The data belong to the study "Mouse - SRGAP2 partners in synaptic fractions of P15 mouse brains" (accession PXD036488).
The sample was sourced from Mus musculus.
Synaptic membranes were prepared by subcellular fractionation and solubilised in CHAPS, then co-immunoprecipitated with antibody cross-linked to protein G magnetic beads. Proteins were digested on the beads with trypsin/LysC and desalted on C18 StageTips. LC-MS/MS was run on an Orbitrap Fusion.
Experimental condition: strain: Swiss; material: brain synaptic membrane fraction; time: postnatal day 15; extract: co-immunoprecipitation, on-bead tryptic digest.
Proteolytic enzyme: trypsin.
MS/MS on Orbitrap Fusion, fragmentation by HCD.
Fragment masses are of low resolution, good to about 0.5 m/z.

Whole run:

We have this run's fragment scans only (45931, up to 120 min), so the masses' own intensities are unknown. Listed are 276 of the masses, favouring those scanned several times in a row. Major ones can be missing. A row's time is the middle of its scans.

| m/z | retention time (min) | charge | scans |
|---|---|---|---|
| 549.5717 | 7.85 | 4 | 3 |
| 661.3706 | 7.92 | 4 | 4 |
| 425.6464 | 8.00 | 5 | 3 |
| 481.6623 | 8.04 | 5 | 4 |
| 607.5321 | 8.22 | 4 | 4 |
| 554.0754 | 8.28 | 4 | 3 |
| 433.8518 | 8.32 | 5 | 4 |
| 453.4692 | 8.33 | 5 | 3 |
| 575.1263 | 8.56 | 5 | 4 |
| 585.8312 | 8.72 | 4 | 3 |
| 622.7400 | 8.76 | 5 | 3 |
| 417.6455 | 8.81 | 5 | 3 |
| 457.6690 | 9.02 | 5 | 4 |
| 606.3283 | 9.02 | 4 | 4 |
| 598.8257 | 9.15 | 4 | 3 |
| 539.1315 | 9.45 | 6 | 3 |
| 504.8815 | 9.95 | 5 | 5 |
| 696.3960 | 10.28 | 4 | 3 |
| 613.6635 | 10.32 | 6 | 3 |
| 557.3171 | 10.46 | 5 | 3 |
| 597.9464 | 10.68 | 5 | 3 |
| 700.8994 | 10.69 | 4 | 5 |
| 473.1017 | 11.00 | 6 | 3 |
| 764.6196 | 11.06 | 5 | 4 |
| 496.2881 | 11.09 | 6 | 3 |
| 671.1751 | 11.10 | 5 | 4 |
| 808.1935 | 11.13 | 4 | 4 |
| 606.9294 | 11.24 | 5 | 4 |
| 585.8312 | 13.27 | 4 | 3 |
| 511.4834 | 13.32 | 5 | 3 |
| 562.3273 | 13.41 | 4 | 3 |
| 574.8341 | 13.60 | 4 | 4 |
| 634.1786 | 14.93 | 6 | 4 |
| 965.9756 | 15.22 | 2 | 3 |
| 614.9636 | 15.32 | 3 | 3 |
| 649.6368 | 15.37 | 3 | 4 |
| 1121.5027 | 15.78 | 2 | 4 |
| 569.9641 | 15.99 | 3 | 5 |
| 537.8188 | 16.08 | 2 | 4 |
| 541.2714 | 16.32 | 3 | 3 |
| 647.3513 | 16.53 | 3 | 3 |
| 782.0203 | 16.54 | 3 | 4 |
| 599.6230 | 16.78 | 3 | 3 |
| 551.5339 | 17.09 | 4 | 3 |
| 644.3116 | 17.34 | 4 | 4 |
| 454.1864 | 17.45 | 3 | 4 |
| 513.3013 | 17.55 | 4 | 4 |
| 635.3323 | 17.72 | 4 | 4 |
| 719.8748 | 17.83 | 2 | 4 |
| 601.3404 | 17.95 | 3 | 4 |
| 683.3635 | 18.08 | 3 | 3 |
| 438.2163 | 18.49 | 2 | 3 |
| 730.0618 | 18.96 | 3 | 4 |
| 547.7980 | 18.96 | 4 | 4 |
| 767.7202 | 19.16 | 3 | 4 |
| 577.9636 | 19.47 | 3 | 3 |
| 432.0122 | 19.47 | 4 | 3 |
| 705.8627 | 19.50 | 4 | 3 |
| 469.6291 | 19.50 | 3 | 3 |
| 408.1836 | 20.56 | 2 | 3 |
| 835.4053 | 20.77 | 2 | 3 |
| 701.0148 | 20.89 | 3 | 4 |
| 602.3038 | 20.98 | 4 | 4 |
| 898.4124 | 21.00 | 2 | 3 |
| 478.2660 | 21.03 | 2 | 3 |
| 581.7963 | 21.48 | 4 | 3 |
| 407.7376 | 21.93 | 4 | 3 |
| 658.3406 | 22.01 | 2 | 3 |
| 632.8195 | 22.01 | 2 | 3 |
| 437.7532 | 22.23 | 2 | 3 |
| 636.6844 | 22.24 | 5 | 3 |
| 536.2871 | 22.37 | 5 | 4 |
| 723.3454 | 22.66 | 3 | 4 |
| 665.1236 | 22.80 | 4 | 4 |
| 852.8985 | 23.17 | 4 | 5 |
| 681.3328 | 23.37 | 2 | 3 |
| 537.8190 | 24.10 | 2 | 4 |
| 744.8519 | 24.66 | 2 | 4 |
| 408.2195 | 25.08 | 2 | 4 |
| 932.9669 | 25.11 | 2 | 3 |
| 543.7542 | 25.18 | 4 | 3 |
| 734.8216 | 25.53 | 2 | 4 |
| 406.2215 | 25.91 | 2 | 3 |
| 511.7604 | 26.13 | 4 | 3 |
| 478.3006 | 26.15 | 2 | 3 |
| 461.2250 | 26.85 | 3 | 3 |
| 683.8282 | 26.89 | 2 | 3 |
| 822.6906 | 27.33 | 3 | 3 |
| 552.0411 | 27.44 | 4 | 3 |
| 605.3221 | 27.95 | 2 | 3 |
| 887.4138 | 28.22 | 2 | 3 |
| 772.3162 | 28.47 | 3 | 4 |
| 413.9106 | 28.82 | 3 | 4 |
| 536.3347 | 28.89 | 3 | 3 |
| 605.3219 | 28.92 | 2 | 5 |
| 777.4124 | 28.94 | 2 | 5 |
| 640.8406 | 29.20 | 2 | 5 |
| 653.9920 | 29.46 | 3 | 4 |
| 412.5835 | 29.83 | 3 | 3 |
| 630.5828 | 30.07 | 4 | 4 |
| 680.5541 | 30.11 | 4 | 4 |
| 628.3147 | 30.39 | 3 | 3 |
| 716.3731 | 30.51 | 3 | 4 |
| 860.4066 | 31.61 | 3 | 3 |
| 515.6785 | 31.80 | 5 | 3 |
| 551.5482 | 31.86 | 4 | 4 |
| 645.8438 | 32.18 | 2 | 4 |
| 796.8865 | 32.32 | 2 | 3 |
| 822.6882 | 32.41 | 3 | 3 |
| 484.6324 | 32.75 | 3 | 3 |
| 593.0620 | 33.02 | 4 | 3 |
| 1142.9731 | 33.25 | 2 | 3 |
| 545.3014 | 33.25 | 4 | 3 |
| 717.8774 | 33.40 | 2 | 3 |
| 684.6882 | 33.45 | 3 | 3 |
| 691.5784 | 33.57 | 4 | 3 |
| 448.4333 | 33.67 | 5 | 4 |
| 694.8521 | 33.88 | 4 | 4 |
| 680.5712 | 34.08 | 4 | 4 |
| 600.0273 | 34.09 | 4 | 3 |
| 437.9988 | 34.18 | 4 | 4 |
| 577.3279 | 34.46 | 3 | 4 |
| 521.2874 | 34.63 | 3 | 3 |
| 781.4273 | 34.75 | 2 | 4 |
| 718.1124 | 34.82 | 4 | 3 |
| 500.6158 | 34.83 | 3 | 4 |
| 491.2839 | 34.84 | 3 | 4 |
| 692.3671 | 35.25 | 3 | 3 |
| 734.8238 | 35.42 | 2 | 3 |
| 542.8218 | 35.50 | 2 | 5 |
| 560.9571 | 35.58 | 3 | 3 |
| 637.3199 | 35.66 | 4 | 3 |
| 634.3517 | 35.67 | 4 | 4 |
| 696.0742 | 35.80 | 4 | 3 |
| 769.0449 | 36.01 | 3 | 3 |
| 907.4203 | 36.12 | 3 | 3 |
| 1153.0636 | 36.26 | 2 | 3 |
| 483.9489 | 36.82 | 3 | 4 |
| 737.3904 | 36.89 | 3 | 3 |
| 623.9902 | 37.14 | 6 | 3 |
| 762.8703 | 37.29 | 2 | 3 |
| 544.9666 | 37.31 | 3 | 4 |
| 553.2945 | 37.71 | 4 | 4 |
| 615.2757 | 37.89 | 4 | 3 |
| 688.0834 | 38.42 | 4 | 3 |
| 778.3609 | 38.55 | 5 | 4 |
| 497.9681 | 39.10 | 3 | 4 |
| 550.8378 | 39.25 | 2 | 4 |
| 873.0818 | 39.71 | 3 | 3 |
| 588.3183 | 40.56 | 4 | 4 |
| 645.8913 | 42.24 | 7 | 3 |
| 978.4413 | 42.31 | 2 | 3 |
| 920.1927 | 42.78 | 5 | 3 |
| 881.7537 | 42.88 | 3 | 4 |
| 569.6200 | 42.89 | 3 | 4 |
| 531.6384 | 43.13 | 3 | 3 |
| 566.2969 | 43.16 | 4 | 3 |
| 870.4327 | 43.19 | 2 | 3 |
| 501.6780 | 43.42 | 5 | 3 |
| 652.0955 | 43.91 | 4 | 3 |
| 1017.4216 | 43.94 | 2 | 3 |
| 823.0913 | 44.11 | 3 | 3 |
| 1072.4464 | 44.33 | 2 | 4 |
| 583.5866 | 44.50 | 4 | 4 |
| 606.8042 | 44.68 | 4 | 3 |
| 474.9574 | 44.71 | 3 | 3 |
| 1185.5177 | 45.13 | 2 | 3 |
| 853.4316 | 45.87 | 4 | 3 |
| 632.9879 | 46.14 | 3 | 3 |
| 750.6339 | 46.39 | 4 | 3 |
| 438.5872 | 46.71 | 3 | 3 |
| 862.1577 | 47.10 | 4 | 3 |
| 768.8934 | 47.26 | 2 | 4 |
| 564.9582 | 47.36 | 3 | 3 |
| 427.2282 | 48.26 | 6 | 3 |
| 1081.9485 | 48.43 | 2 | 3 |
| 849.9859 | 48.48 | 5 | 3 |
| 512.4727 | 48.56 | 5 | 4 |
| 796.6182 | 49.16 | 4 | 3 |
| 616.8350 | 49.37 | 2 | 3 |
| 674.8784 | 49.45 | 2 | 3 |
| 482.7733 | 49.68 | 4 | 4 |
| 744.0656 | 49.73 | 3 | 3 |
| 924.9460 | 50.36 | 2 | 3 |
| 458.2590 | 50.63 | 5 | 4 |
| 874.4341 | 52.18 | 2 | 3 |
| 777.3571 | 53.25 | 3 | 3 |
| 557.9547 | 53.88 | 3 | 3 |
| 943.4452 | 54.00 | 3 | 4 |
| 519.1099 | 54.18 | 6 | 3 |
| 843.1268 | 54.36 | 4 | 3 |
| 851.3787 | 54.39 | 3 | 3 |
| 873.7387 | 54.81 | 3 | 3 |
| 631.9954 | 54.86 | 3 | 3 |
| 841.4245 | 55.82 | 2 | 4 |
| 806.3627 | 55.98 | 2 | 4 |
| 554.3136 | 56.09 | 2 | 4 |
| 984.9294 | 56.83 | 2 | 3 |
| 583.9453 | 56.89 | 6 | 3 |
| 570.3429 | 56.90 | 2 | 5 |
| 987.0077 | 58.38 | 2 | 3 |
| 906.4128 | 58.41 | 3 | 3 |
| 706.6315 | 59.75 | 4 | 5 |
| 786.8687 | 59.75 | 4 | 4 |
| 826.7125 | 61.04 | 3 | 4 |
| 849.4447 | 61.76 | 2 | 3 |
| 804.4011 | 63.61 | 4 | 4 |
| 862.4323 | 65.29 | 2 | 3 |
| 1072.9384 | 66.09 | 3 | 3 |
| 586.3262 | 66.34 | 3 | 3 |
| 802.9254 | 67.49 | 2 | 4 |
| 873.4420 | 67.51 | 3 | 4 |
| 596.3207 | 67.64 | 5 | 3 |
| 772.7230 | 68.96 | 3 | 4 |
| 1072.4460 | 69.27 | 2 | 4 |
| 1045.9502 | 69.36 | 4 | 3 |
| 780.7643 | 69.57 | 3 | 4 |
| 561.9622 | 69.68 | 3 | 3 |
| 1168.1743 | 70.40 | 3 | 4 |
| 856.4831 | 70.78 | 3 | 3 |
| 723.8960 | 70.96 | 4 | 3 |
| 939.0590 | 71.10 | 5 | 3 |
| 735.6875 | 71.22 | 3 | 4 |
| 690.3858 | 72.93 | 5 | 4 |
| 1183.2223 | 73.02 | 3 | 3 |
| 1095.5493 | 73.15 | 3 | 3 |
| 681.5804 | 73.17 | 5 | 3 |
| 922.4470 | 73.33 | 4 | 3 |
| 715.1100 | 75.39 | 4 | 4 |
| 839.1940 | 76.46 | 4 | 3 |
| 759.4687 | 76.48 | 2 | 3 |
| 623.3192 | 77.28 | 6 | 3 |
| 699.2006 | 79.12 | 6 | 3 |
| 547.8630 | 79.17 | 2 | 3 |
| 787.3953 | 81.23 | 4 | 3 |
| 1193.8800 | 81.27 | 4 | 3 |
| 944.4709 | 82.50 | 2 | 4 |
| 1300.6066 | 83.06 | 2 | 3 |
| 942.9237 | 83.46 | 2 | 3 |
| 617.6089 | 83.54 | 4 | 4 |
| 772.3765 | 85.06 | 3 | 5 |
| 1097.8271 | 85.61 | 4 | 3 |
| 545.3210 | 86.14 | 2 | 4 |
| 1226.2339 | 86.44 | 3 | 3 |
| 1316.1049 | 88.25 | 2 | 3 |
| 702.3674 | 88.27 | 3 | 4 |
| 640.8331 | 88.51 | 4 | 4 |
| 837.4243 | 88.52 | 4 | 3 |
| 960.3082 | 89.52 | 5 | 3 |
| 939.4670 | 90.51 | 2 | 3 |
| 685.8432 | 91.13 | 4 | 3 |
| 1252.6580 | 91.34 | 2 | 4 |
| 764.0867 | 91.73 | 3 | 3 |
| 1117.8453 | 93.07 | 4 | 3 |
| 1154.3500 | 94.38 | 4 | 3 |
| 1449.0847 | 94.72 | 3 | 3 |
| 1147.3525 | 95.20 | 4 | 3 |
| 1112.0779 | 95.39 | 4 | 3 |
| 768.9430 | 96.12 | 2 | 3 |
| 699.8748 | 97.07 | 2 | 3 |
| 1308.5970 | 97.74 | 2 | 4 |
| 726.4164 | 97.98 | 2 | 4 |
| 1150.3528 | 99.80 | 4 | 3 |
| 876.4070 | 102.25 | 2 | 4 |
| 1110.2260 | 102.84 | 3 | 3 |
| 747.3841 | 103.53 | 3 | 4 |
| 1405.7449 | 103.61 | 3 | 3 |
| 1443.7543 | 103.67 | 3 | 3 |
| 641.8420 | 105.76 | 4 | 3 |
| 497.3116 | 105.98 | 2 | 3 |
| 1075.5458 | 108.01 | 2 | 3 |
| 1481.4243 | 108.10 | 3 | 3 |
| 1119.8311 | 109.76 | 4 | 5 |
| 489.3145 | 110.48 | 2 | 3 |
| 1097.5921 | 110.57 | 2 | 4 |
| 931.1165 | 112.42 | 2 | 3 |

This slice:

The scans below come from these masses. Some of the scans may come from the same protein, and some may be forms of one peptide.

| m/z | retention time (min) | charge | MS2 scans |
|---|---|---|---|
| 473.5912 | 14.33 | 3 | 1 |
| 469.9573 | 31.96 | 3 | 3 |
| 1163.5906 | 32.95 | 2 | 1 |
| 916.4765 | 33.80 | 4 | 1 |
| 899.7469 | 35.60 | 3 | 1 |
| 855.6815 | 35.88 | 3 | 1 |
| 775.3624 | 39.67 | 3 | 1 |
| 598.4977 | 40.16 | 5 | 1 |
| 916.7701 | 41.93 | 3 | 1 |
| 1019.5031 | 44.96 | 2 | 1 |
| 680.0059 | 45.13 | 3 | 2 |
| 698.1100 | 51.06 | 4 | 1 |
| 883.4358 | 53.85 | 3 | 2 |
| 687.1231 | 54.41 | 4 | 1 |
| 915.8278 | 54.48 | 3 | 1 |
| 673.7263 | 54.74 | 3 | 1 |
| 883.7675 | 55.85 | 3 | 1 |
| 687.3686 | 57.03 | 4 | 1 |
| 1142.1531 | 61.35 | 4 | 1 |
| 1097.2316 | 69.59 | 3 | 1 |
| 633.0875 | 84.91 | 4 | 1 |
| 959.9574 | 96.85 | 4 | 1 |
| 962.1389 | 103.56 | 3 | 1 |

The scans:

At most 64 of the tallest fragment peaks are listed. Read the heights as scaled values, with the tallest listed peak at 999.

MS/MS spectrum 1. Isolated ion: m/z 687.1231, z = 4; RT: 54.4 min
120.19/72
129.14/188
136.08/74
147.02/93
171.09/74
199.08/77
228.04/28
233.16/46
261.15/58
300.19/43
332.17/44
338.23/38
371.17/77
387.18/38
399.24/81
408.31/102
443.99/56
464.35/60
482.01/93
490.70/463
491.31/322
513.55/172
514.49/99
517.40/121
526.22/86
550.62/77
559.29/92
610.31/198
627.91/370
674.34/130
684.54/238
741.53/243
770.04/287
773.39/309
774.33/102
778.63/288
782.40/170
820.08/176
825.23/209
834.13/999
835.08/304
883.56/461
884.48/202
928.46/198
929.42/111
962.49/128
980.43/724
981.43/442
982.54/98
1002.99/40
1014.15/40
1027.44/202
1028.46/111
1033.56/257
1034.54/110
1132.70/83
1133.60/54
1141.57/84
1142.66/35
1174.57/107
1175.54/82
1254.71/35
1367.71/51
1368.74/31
Rank 1: LSTHSPFRTLNINGQVPTGDGPPLVK
Confidence in the match: very strong, 99%
From: Protein 4.1 (Epb41, P48193)
Explained peaks:
* 120.19 = Imm-F
* 147.02 = y1
* 228.04 = y2-H2O
* 490.70 = y10²⁺
* 513.55 = b14³⁺
* 526.22 = b5
* 610.31 = y6
* 627.91 = b11²⁺
* 674.34 = b19³⁺
* 684.54 = b12²⁺
* 741.53 = b13²⁺
* 770.04 = b14²⁺
* 782.40 = y8
* 834.13 = b15²⁺ or b24³⁺
* 883.56 = b16²⁺ or y9
* 962.49 = y10-H2O
* 980.43 = y10
* 981.43 = y10 isotope
* 1027.44 = b9
* 1028.46 = b9 isotope
* 1254.71 = b11
* 1367.71 = b12
* 1368.74 = b12 isotope

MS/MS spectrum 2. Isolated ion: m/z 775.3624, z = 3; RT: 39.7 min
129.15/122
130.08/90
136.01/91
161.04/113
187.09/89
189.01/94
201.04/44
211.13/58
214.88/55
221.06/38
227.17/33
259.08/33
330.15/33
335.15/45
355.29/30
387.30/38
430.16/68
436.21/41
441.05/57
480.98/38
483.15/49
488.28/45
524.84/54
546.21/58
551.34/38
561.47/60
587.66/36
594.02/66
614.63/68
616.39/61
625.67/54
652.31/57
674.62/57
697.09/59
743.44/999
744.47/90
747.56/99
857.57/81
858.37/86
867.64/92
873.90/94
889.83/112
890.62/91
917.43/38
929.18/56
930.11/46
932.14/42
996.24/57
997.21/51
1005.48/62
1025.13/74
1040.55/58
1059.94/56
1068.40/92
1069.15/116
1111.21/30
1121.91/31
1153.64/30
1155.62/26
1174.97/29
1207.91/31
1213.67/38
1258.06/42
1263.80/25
Rank 1: TSSGNVWVTHEEM(ox)ETLATSTK
Confidence in the match: very strong, 99%
From: Liprin-alpha 4 (Ppfia4, B8QI36)
Explained peaks:
* 129.15 = y1-H2O
* 161.04 = a2
* 189.01 = b2
* 335.15 = y3
* 430.16 = b5-NH3
* 436.21 = y4
* 546.21 = b6
* 697.09 = y12²⁺
* 747.56 = y13²⁺
* 889.83 = y15²⁺
* 1025.13 = y18²⁺
* 1068.40 = y19²⁺

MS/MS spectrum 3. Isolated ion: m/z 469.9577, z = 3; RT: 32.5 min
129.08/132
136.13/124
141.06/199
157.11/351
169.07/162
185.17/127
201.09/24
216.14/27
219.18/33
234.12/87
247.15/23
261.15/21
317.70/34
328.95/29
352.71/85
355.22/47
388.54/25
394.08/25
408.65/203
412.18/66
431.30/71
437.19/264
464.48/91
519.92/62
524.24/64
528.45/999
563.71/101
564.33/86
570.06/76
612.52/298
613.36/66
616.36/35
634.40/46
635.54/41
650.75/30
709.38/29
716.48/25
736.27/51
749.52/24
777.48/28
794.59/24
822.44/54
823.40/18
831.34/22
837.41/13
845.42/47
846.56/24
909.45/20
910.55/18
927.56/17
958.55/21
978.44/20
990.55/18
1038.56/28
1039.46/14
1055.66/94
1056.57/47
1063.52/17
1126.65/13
Rank 1: none found

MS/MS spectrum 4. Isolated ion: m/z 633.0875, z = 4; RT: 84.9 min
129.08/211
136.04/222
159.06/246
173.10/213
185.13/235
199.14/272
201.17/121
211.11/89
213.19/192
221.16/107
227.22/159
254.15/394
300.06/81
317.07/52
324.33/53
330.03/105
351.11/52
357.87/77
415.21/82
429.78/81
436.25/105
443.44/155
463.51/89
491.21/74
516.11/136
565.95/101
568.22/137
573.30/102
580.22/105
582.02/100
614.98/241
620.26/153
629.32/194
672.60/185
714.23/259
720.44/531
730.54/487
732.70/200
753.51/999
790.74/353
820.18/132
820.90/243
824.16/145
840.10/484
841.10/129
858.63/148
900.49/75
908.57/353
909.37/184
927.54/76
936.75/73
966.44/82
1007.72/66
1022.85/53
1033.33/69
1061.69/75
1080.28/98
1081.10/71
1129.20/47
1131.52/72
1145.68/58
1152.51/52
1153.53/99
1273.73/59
Rank 1: ASIVDDIHSTFDELQKTLNVRK
Confidence in the match: very strong, 99%
From: Tripartite motif-containing protein 2 (Trim2, Q9ESN6)
Explained peaks:
* 129.08 = y1-H2O
* 159.06 = b2
* 254.15 = b3-H2O
* 357.87 = b7²⁺
* 429.78 = y7²⁺
* 516.11 = y4
* 573.30 = a6
* 614.98 = y10²⁺
* 629.32 = y5
* 672.60 = y11²⁺
* 714.23 = b7
* 720.44 = y18³⁺
* 730.54 = y6
* 753.51 = y19³⁺
* 820.18 = y21³⁺
* 840.10 = y14²⁺
* 858.63 = y7
* 900.49 = b16²⁺
* 908.57 = y15²⁺
* 1007.72 = b18²⁺
* 1022.85 = y17²⁺
* 1080.28 = y18²⁺

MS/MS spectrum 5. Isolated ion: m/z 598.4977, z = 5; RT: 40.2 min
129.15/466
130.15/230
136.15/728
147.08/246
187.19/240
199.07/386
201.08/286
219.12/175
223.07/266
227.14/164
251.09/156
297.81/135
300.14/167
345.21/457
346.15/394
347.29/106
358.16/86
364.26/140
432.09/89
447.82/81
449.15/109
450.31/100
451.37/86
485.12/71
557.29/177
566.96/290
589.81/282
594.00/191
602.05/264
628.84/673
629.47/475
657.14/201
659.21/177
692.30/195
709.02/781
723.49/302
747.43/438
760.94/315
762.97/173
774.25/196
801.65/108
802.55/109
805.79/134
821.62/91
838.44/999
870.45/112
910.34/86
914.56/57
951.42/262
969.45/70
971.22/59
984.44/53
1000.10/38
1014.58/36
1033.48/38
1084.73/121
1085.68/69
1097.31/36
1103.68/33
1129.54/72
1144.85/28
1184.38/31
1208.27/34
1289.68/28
Rank 1: YSLIPEEEEEKEEAKAEGLEKPDPTK
Confidence in the match: very strong, 99%
From: Zinc finger CCHC domain-containing protein 17 (Zcchc17, Q9ESX4)
Explained peaks:
* 129.15 = y1-H2O
* 136.15 = Imm-Y
* 147.08 = y1
* 223.07 = a2
* 251.09 = b2
* 345.21 = y3
* 364.26 = b3
* 557.29 = y5
* 657.14 = y12²⁺
* 692.30 = y13²⁺
* 762.97 = y20³⁺ or b20-H2O³⁺
* 821.62 = y15²⁺
* 914.56 = b24³⁺
* 984.44 = y9
* 1014.58 = y18²⁺
* 1184.38 = y11

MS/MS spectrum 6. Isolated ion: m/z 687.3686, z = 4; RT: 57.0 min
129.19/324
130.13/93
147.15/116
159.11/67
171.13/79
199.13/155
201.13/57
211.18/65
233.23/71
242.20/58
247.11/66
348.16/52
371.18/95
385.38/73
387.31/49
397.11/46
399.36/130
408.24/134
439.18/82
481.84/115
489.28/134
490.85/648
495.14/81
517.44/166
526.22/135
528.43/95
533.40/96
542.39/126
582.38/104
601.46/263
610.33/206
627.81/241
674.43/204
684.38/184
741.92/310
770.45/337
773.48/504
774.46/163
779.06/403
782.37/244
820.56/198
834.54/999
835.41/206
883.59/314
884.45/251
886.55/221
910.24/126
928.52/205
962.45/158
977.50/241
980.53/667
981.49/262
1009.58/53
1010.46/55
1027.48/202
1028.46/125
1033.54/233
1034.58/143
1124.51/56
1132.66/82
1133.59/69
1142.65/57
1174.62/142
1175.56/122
Relative to scan 1, the neutral mass is about 0.98 Da heavier. The peaks in common include scan 1's b11²⁺, b12²⁺, b13²⁺, y1, y6, y8, y10 and y10²⁺.
Rank 1: LSTHSPFRTLNIN(deam)GQVPTGDGPPLVK
Confidence in the match: strong, 85%
Alternative assignments: something else, very weak, 15%
From: Protein 4.1 (Epb41, P48193)
Explained peaks:
* 129.19 = y1-H2O
* 147.15 = y1
* 201.13 = b2
* 439.18 = b4
* 490.85 = y10²⁺
* 495.14 = b13³⁺
* 526.22 = b5
* 610.33 = y6
* 627.81 = b11²⁺
* 684.38 = b12²⁺
* 741.92 = b13²⁺
* 770.45 = b14²⁺ or b7
* 782.37 = y8
* 834.54 = b15²⁺
* 883.59 = y9
* 962.45 = y10-H2O
* 980.53 = y10
* 981.49 = y10 isotope
* 1009.58 = b9-H2O
* 1010.46 = b9-NH3
* 1027.48 = b9
* 1028.46 = b9 isotope

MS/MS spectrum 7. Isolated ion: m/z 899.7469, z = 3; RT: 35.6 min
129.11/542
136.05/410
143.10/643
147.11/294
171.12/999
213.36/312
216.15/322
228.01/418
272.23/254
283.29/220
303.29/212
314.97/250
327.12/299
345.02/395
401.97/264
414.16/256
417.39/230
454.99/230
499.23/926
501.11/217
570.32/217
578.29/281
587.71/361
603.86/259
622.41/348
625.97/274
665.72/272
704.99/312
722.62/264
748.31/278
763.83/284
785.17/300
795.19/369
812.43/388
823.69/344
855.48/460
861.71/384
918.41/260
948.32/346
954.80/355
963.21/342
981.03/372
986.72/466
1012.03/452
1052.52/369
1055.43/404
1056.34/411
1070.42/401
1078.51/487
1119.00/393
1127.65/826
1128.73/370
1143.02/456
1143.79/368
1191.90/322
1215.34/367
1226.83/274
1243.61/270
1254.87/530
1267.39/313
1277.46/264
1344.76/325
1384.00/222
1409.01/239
Rank 1: VAGSEGSSSTLVDYTSTSSTGGS(ph)PVRK
Confidence in the match: moderate, 65%
Alternative assignments: VAGSEGSSSTLVDYTSTSST(ph)GGSPVRK, very weak, 5%; VAGSEGSSSTLVDYTSTSS(ph)TGGSPVRK, very weak, 5%; VAGSEGSSSTLVDYTS(ph)TSSTGGSPVRK, very weak, 5%; something else, very weak, 20%
From: E3 ubiquitin-protein ligase RBBP6 (Rbbp6, P97868)
Explained peaks (first sequence):
* 129.11 = y1-H2O
* 136.05 = Imm-Y
* 143.10 = a2
* 147.11 = y1
* 171.12 = b2
* 228.01 = b3
* 303.29 = y2
* 314.97 = b4
* 401.97 = y3
* 499.23 = y4
* 501.11 = b6
* 570.32 = b7-H2O
* 622.41 = y12²⁺
* 795.19 = y23³⁺
* 861.71 = y16²⁺
* 918.41 = y17²⁺
* 1012.03 = y19²⁺
* 1055.43 = y10
* 1127.65 = y22²⁺
* 1191.90 = y23²⁺
* 1243.61 = y12
* 1344.76 = y13

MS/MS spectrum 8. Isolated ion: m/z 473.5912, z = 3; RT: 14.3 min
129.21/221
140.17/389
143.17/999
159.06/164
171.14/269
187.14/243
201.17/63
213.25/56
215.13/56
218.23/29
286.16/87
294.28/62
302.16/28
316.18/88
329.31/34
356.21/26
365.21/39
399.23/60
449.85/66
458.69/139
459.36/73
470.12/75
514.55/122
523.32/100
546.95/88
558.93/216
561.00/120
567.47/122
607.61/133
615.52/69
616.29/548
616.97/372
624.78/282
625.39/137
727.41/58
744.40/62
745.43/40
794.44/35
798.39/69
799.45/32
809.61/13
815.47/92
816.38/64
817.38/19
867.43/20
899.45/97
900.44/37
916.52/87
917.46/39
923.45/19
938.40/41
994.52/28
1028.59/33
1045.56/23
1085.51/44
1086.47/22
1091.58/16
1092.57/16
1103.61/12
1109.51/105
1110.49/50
Rank 1: SVVEAM(ox)QRQARK
Confidence in the match: moderate, 80%
Alternative assignments: something else, very weak, 20%
From: Histone-lysine N-methyltransferase ASH1L (Ash1l, Q99MY8), if the peptide is right
Explained peaks:
* 129.21 = y1-H2O
* 159.06 = a2
* 187.14 = b2
* 286.16 = b3
* 356.21 = y3-H2O
* 459.36 = b8²⁺
* 514.55 = b9-H2O²⁺
* 523.32 = b9²⁺
* 558.93 = b10²⁺
* 567.47 = y9²⁺
* 616.97 = y10²⁺
* 744.40 = b7-NH3
* 899.45 = b8-H2O
* 916.52 = y7-NH3
* 1045.56 = b9

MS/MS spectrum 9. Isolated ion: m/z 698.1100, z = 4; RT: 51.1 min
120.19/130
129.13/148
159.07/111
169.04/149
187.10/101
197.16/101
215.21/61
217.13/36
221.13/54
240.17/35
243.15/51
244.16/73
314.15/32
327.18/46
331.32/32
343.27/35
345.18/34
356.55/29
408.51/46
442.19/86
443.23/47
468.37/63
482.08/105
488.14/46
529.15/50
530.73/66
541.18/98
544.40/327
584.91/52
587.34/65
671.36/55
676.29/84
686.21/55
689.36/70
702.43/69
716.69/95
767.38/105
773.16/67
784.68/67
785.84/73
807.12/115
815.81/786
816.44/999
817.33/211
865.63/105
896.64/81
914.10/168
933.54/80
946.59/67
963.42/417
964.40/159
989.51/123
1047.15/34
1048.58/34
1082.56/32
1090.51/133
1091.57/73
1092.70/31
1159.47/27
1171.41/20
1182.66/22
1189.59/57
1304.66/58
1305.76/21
Rank 1: TSVKDVADFPVPTQDVTTADDKQALK
Confidence in the match: very strong, 99%
From: RalBP1-associated Eps domain-containing protein 2 (Reps2, Q80XA6)
Explained peaks:
* 120.19 = Imm-F
* 129.13 = y1-H2O
* 243.15 = y2-NH3
* 314.15 = y3-NH3
* 331.32 = y3
* 442.19 = y4-NH3
* 482.08 = b9²⁺
* 530.73 = b10²⁺
* 544.40 = y15³⁺
* 587.34 = y5
* 702.43 = y6
* 716.69 = y13²⁺
* 767.38 = y14²⁺
* 815.81 = y15²⁺
* 865.63 = y16²⁺
* 914.10 = y17²⁺
* 963.42 = b9
* 964.40 = b9 isotope
* 989.51 = y9
* 1090.51 = y10
* 1091.57 = y10 isotope
* 1159.47 = b11
* 1189.59 = y11
* 1304.66 = y12
* 1305.76 = y12 isotope

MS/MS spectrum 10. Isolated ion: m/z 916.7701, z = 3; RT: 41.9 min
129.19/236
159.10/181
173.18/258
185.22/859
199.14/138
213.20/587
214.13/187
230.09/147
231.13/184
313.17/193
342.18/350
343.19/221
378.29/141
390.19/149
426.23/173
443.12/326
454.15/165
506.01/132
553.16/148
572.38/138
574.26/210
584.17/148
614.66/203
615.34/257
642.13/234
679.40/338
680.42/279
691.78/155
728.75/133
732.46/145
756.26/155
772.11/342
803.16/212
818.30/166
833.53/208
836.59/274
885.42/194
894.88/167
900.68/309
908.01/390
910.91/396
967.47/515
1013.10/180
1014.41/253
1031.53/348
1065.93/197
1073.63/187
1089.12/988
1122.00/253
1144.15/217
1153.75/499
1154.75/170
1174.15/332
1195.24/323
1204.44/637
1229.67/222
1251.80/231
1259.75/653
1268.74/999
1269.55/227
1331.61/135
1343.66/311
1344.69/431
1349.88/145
Rank 1: VLETEN(deam)NFEEGQEPSATRNLVNEK
Confidence in the match: weak, 50%
Alternative assignments: VLETENNFEEGQEPSATRN(deam)LVNEK, very weak, 30%; VLETENN(deam)FEEGQEPSATRNLVNEK, very weak, 10%
From: Microtubule-actin cross-linking factor 1, isoforms 1/2/3/4 (Macf1, Q9QXZ0)
Explained peaks (first sequence):
* 185.22 = a2
* 213.20 = b2
* 342.18 = b3
* 390.19 = y3
* 443.12 = b4
* 572.38 = b5
* 679.40 = y12²⁺
* 772.11 = y14²⁺
* 803.16 = y21³⁺
* 836.59 = y15²⁺
* 900.68 = y16²⁺
* 910.91 = precursor-H2O³⁺
* 1031.53 = y18²⁺
* 1089.12 = y19²⁺
* 1153.75 = y20²⁺
* 1204.44 = y21²⁺
* 1268.74 = y22²⁺

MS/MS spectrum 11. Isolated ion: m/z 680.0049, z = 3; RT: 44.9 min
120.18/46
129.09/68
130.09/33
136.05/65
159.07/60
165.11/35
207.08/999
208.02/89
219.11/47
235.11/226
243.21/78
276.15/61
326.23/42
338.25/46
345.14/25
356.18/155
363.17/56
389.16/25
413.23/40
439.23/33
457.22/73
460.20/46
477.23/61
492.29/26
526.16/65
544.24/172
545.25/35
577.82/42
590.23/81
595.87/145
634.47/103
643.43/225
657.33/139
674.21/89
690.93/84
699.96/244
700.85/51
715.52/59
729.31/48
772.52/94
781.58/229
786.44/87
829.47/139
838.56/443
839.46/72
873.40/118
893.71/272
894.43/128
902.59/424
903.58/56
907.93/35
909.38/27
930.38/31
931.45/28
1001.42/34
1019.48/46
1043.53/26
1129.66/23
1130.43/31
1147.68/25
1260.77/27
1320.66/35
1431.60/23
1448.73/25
Rank 1: SFQNYIRQQSEISTHSI
Confidence in the match: very strong, 99%
From: Ras GTPase-activating protein 3 (Rasa3, Q60790)
Explained peaks:
* 120.18 = Imm-F
* 136.05 = Imm-Y
* 207.08 = a2
* 219.11 = y2
* 235.11 = b2
* 338.25 = y3-H2O
* 345.14 = b3-H2O
* 356.18 = y3
* 363.17 = b3
* 439.23 = y4-H2O
* 457.22 = y4
* 460.20 = b4-NH3
* 477.23 = b4
* 492.29 = y9-H2O²⁺
* 526.16 = y5-H2O
* 544.24 = y5
* 545.25 = y5 isotope
* 634.47 = y11-H2O²⁺
* 643.43 = y11²⁺
* 657.33 = y6
* 674.21 = precursor-H2O³⁺
* 690.93 = y12-H2O²⁺
* 699.96 = y12²⁺
* 772.52 = y13-H2O²⁺
* 781.58 = y13²⁺
* 786.44 = y7
* 829.47 = y14-H2O²⁺
* 838.56 = y14²⁺
* 873.40 = y8
* 893.71 = y15-H2O²⁺
* 902.59 = y15²⁺
* 909.38 = b7
* 1001.42 = y9
* 1019.48 = b8-H2O
* 1129.66 = y10

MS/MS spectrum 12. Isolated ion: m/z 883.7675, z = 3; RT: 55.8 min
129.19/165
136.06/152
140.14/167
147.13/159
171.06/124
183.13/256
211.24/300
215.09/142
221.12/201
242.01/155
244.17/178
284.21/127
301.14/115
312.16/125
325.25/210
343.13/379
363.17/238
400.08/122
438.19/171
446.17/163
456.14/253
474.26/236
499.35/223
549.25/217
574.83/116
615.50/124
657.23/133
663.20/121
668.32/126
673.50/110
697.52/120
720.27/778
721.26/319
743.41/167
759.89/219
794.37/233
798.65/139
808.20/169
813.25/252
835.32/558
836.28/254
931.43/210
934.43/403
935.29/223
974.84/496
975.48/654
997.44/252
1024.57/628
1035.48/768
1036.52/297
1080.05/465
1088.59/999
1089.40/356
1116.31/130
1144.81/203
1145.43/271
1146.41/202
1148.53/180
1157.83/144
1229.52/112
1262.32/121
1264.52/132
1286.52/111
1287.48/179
Rank 1: GDSTLQVSSRLNENLTVN(deam)GGGWSEK
Confidence in the match: very strong, 98%
From: Protein LYRIC (Mtdh, Q80WJ7)
Explained peaks:
* 147.13 = y1
* 242.01 = b3-H2O
* 343.13 = b4-H2O
* 363.17 = y3
* 456.14 = b5-H2O
* 474.26 = b5
* 549.25 = y4
* 574.83 = y11²⁺
* 663.20 = y6
* 720.27 = y7
* 721.26 = y7 isotope
* 808.20 = b15²⁺
* 835.32 = y8
* 836.28 = y8 isotope
* 931.43 = y17²⁺
* 934.43 = y9
* 935.29 = y9 isotope
* 974.84 = y18²⁺
* 1024.57 = y19²⁺
* 1035.48 = y10
* 1036.52 = y10 isotope
* 1088.59 = y20²⁺
* 1148.53 = y11

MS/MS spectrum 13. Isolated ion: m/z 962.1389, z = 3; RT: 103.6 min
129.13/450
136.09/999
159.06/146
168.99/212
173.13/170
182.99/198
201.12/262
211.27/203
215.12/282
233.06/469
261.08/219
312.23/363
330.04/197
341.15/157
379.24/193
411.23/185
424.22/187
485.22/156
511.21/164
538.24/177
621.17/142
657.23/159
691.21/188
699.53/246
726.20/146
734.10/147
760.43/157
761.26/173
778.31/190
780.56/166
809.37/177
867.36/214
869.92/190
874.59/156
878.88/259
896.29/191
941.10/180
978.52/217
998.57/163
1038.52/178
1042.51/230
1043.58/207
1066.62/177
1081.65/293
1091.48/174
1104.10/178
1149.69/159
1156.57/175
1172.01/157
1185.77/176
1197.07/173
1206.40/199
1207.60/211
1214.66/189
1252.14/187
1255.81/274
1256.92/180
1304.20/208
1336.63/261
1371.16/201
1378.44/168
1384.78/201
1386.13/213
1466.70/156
Rank 1: no reliable match

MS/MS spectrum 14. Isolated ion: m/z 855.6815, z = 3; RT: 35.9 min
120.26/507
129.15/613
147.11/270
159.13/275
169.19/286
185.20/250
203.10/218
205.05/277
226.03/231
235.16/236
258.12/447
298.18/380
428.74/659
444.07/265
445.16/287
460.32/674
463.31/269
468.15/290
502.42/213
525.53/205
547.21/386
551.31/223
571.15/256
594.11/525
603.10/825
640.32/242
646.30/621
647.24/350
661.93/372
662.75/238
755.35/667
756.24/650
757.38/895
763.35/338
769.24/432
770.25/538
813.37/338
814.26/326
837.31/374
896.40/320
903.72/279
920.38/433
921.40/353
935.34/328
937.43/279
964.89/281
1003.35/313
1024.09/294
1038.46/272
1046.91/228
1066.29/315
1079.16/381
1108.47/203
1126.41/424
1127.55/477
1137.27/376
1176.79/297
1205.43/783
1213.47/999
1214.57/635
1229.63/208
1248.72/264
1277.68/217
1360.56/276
Rank 1: RHASSSDDFSDFSDDSDFSPSEK
Confidence in the match: strong, 90%
From: Zinc finger CCCH domain-containing protein 4 (Zc3h4, Q6ZPZ3)
Explained peaks:
* 129.15 = a1 or y1-H2O
* 147.11 = y1
* 428.74 = b8²⁺
* 460.32 = y4
* 502.42 = b9²⁺
* 547.21 = y5
* 603.10 = b11²⁺
* 896.40 = y8
* 1003.35 = b9
* 1108.47 = y10-H2O
* 1126.41 = y10
* 1205.43 = b11 or y22²⁺
* 1213.47 = y11
* 1214.57 = y11 isotope
* 1360.56 = y12

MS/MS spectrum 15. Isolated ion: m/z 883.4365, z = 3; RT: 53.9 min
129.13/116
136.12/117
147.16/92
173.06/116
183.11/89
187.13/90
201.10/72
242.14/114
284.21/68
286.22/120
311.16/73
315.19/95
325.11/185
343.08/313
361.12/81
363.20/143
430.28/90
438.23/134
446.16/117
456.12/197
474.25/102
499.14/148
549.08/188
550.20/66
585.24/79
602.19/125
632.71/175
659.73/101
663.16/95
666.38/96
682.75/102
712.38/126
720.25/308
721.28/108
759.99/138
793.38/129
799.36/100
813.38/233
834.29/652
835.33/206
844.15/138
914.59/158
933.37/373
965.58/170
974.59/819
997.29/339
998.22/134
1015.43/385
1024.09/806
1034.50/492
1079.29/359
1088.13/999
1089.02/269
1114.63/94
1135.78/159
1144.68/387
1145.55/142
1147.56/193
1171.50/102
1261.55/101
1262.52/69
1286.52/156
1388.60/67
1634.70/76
Compared with scan 12, this peptide measures about 0.99 Da lighter. Shared peaks include scan 12's y1, y3, y4, y6, y7, y18²⁺, y19²⁺ and y20²⁺.
Rank 1: GDSTLQVSSRLNENLTVNGGGWSEK
Confidence in the match: very strong, 99%
From: Protein LYRIC (Mtdh, Q80WJ7)
Explained peaks:
* 129.13 = y1-H2O
* 147.16 = y1
* 173.06 = b2
* 242.14 = b3-H2O
* 343.08 = b4-H2O
* 361.12 = b4
* 363.20 = y3
* 438.23 = b9²⁺
* 446.16 = a5
* 456.12 = b5-H2O
* 474.25 = b5
* 549.08 = y4
* 550.20 = y4 isotope
* 585.24 = b6-NH3
* 602.19 = b6
* 663.16 = y6
* 720.25 = y7
* 721.28 = y7 isotope
* 799.36 = b15-NH3²⁺ or b15-H2O²⁺
* 834.29 = y8
* 835.33 = y8 isotope
* 933.37 = y9
* 974.59 = y18²⁺
* 1024.09 = y19²⁺
* 1034.50 = y10
* 1088.13 = y20²⁺
* 1144.68 = y21²⁺ or b11
* 1147.56 = y11
* 1261.55 = y12
* 1262.52 = y12 isotope

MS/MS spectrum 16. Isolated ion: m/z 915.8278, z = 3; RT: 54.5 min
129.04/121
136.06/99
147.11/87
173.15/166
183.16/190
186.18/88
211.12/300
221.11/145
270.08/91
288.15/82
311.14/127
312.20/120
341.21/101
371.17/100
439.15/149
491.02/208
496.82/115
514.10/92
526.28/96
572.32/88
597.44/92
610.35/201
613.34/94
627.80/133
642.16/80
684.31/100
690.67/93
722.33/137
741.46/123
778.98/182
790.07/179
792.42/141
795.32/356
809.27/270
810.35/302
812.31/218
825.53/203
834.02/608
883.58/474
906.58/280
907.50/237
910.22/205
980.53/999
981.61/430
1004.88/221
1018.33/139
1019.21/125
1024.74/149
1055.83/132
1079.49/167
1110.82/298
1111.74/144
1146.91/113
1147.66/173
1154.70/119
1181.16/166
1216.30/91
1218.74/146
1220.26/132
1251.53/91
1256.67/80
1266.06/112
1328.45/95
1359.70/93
Same neutral mass as scan 1, at another charge and at about the same time. Shared peaks include that scan's b5, b11²⁺, b12²⁺, b13²⁺, y1, y6, y10 and y10²⁺.
Rank 1: LSTHSPFRTLNINGQVPTGDGPPLVK
Confidence in the match: very strong, 99%
From: Protein 4.1 (Epb41, P48193)
Explained peaks:
* 129.04 = y1-H2O
* 147.11 = y1
* 173.15 = a2
* 183.16 = b2-H2O
* 341.21 = y3-H2O
* 439.15 = b4
* 491.02 = y10²⁺
* 526.28 = b5
* 610.35 = y6
* 627.80 = b11²⁺
* 684.31 = b12²⁺
* 741.46 = b13²⁺
* 834.02 = b15²⁺
* 883.58 = y9 or b16²⁺
* 980.53 = y10
* 981.61 = y10 isotope
* 1079.49 = y11
* 1110.82 = y21²⁺

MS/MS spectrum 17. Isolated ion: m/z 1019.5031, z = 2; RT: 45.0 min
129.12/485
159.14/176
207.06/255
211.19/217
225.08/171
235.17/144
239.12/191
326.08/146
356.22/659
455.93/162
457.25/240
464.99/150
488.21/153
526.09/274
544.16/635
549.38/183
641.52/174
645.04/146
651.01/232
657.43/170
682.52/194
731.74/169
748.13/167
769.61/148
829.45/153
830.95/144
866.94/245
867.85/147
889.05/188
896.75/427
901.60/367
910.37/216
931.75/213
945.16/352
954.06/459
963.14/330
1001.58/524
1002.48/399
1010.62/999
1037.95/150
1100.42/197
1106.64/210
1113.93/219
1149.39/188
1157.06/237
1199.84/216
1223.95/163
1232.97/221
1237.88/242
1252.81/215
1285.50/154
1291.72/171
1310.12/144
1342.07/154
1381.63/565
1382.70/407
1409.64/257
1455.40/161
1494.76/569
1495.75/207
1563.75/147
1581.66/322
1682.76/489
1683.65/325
Same neutral mass as scan 11, in a different charge state and at about the same time. Recurring here: that scan's b2, y3, y4, y5, y6 and y9.
Rank 1: SFQNYIRQQSEISTHSI
Confidence in the match: very strong, 99%
From: Ras GTPase-activating protein 3 (Rasa3, Q60790)
Explained peaks:
* 207.06 = a2
* 235.17 = b2
* 356.22 = y3
* 457.25 = y4
* 544.16 = y5
* 657.43 = y6
* 829.45 = y14-H2O²⁺
* 954.06 = b16²⁺
* 1001.58 = y9
* 1002.48 = y9 isotope
* 1010.62 = precursor-H2O²⁺
* 1285.50 = y11
* 1381.63 = b11
* 1382.70 = b11 isotope
* 1494.76 = b12
* 1495.75 = b12 isotope
* 1563.75 = b13-H2O
* 1581.66 = b13
* 1682.76 = b14
* 1683.65 = b14 isotope

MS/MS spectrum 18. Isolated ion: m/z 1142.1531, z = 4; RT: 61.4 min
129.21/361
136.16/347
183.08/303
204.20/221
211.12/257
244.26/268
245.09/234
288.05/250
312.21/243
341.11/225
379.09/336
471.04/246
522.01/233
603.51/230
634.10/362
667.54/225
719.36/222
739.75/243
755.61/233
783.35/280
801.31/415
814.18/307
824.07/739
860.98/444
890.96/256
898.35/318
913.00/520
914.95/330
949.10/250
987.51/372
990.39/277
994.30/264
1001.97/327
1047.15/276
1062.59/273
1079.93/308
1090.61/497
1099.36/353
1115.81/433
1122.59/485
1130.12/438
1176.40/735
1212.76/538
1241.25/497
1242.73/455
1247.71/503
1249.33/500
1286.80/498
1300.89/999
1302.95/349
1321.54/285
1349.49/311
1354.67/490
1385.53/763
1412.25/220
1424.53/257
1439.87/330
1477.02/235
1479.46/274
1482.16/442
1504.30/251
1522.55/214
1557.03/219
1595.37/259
Rank 1: no reliable match

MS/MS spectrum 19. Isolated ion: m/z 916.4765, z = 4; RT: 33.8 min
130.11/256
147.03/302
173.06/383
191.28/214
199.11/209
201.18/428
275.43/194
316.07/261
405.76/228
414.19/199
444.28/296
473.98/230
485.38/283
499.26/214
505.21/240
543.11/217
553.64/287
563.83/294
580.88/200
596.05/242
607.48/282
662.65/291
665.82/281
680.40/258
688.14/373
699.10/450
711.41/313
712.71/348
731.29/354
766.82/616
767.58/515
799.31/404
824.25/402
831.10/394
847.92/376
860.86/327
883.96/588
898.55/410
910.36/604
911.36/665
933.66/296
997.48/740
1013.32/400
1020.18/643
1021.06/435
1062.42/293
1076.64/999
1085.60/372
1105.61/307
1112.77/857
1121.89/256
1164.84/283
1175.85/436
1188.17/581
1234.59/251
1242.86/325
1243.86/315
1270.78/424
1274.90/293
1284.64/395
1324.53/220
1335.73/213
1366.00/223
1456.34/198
Rank 1: SLDGAAAESTDRSPRPTSAPAIAQSQVTEGPGAPIKK as its M+1 isotope
Confidence in the match: strong, 90%
From: a variant or close relative of Protein 4.1 (Epb41, P48193)
Explained peaks:
* 130.11 = y1-NH3
* 147.03 = y1
* 173.06 = a2
* 201.18 = b2
* 275.43 = y2
* 316.07 = b3
* 444.28 = b5
* 485.38 = y4
* 499.26 = y10²⁺
* 997.48 = y10
* 1020.18 = b21²⁺
* 1076.64 = b22²⁺
* 1274.90 = b26-H2O²⁺

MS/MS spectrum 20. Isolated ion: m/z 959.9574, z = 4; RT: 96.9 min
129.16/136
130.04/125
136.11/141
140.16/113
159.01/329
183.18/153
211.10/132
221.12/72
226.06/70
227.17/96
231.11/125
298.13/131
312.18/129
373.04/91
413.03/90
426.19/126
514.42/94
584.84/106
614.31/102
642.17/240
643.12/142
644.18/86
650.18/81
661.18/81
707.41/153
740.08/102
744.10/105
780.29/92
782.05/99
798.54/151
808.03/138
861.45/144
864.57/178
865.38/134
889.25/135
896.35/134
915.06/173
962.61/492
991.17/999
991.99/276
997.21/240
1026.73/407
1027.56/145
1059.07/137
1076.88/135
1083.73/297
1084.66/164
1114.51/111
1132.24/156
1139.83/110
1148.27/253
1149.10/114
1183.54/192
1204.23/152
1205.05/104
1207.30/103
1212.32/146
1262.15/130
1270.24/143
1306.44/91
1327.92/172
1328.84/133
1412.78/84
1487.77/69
Rank 1: AGPEADKEQAWDDEENAGPVLQFDYEALANRLFK
Confidence in the match: very strong, 99%
From: Ribosomal RNA processing protein 1 homolog A (Rrp1, P56183)
Explained peaks:
* 129.16 = b2 or y1-H2O
* 136.11 = Imm-Y
* 159.01 = Imm-W
* 226.06 = b3
* 426.19 = b5
* 661.18 = y17³⁺
* 707.41 = b13²⁺
* 744.10 = y12²⁺
* 780.29 = b8-H2O
* 808.03 = y13²⁺
* 861.45 = y7
* 864.57 = y14²⁺
* 962.61 = y16²⁺
* 991.17 = y17²⁺
* 1026.73 = y18²⁺
* 1083.73 = y19²⁺
* 1148.27 = y20²⁺
* 1183.54 = b11
* 1270.24 = y22²⁺
* 1327.92 = y23²⁺

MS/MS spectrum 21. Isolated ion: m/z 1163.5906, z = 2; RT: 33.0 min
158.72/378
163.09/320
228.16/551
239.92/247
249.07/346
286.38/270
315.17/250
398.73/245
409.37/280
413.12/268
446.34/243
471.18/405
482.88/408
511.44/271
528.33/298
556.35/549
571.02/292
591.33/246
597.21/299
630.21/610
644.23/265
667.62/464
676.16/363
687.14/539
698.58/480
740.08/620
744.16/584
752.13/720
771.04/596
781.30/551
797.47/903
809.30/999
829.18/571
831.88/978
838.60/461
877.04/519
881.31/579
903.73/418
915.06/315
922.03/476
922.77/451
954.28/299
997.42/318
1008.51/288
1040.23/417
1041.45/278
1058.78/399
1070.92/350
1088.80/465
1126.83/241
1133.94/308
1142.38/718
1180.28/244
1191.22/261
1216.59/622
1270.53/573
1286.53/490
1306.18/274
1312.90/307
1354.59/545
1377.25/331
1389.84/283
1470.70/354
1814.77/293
Rank 1: NLSPAPASSSQGPPPQ(deam)GPVSPGPAK
Confidence in the match: very weak, 25%
Alternative assignments: NLSPAPASSSQ(deam)GPPPQGPVSPGPAK, very weak, 20%; NLSPAPASSSQGPPPQGPVSPGPAK as its M+1 isotope, very weak, 5%; something else, weak, 50%
From: Endoplasmic reticulum junction formation protein lunapark (Lnpk, Q7TQ95), if the peptide is right
Explained peaks (first sequence):
* 228.16 = b2
* 315.17 = y3 or b3
* 556.35 = y6
* 644.23 = y14²⁺
* 752.13 = y8
* 809.30 = y9
* 838.60 = y18²⁺
* 922.77 = y20²⁺
* 1040.23 = b11
* 1286.53 = y14

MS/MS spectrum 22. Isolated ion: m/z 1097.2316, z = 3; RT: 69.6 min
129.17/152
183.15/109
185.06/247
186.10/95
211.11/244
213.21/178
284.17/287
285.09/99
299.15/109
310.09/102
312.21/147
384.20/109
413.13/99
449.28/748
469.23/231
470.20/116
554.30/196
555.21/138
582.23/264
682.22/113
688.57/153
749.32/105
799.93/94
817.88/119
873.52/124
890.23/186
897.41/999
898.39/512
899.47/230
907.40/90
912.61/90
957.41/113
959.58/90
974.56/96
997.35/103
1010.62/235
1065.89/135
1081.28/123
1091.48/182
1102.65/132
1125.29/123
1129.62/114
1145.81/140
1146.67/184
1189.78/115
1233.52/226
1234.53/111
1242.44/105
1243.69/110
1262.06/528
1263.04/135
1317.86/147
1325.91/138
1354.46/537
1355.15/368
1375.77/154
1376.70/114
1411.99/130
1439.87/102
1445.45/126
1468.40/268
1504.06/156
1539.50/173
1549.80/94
Rank 1: VLAAGGLGQGSSSGQSSVLSGISLYDPRTPN(deam)AGGK
Confidence in the match: very weak, 25%
Alternative assignments: VLAAGGLGQGSSSGQSSVLSGISLYDPRTPNAGGK as its M+1 isotope, very weak, 25%; VLAAGGLGQGSSSGQ(deam)SSVLSGISLYDPRTPNAGGK, very weak, 20%; something else, very weak, 30%
From: Zinc finger CCCH domain-containing protein 4 (Zc3h4, Q6ZPZ3), if the peptide is right
Explained peaks (first sequence):
* 185.06 = a2
* 213.21 = b2
* 284.17 = b3
* 384.20 = a5 or b9²⁺
* 469.23 = b6
* 554.30 = a7
* 582.23 = b7
* 749.32 = b9-H2O
* 897.41 = y28-H2O³⁺
* 898.39 = y9
* 899.47 = y9 isotope
* 957.41 = b22²⁺
* 1010.62 = y20²⁺
* 1091.48 = precursor-H2O³⁺
* 1146.67 = y23²⁺
* 1233.52 = y25²⁺
* 1262.06 = y26²⁺
* 1354.46 = y28²⁺
* 1439.87 = y30²⁺
* 1468.40 = y31²⁺
* 1504.06 = y32²⁺
* 1539.50 = y33²⁺

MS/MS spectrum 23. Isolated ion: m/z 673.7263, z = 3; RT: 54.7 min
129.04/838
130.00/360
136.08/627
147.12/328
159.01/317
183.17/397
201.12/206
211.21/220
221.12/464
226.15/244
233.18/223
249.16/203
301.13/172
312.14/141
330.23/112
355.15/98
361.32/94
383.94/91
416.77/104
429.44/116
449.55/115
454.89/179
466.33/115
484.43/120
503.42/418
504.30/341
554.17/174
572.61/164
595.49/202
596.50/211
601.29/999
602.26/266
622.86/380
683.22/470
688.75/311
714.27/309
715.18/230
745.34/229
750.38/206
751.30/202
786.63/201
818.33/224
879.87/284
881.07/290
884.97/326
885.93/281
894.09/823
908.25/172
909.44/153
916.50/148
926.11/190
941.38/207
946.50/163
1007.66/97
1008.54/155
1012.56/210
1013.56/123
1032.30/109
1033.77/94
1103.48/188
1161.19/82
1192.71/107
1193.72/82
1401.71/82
Rank 1: KLLEAQPQVANLLPSAAQK
Confidence in the match: very strong, 99%
From: EH domain-binding protein 1 (Ehbp1, Q69ZW3)
Explained peaks:
* 129.04 = y1-H2O
* 147.12 = y1
* 301.13 = y6²⁺
* 355.15 = b3
* 454.89 = b8²⁺
* 466.33 = b4-H2O
* 484.43 = b4
* 601.29 = y6
* 602.26 = y6 isotope
* 714.27 = y7
* 941.38 = y9
* 946.50 = y18²⁺
* 1007.66 = b9
* 1012.56 = y10
* 1013.56 = y10 isotope
* 1192.71 = b11
* 1193.72 = b11 isotope

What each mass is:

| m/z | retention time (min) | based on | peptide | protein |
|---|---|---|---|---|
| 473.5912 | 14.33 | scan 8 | SVVEAM(ox)QRQARK (uncertain) | Ash1l, if the peptide is right |
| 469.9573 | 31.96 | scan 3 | unknown | - |
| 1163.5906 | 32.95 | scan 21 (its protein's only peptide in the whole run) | NLSPAPASSSQGPPPQ(deam)GPVSPGPAK (only a guess) | Lnpk, if the peptide is right (rests on one peptide) |
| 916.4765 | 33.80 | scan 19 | SLDGAAAESTDRSPRPTSAPAIAQSQVTEGPGAPIKK as its M+1 isotope | a variant or close relative of Epb41 |
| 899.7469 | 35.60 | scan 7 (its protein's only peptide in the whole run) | VAGSEGSSSTLVDYTSTSSTGGS(ph)PVRK (site uncertain) | Rbbp6 (rests on one peptide) |
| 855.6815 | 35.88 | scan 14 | RHASSSDDFSDFSDDSDFSPSEK | Zc3h4 |
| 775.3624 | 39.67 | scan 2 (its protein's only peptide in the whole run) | TSSGNVWVTHEEM(ox)ETLATSTK | Ppfia4 (rests on one peptide) |
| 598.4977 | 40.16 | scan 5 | YSLIPEEEEEKEEAKAEGLEKPDPTK | Zcchc17 |
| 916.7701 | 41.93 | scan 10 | VLETEN(deam)NFEEGQEPSATRNLVNEK (site uncertain) | Macf1 |
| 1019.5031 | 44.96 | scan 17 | SFQNYIRQQSEISTHSI | Rasa3 |
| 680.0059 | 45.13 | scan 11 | SFQNYIRQQSEISTHSI | Rasa3 |
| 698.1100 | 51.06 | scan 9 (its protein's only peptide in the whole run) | TSVKDVADFPVPTQDVTTADDKQALK | Reps2 (rests on one peptide) |
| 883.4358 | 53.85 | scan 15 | GDSTLQVSSRLNENLTVNGGGWSEK | Mtdh |
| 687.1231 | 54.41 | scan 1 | LSTHSPFRTLNINGQVPTGDGPPLVK | Epb41 |
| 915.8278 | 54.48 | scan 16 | LSTHSPFRTLNINGQVPTGDGPPLVK | Epb41 |
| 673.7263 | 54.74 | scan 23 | KLLEAQPQVANLLPSAAQK | Ehbp1 |
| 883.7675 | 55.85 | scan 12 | GDSTLQVSSRLNENLTVN(deam)GGGWSEK | Mtdh |
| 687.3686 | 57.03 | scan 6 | LSTHSPFRTLNIN(deam)GQVPTGDGPPLVK | Epb41 |
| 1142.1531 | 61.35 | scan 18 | unknown | - |
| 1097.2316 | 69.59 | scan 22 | VLAAGGLGQGSSSGQSSVLSGISLYDPRTPN(deam)AGGK (only a guess) | Zc3h4, if the peptide is right |
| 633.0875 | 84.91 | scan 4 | ASIVDDIHSTFDELQKTLNVRK | Trim2 |
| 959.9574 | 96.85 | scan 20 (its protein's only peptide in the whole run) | AGPEADKEQAWDDEENAGPVLQFDYEALANRLFK | Rrp1 (rests on one peptide) |
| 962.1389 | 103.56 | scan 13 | unknown | - |

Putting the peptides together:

- Scans 1, 6, 16 and 19: 2 peptides of Protein 4.1 (Epb41, P48193) or of its close relatives.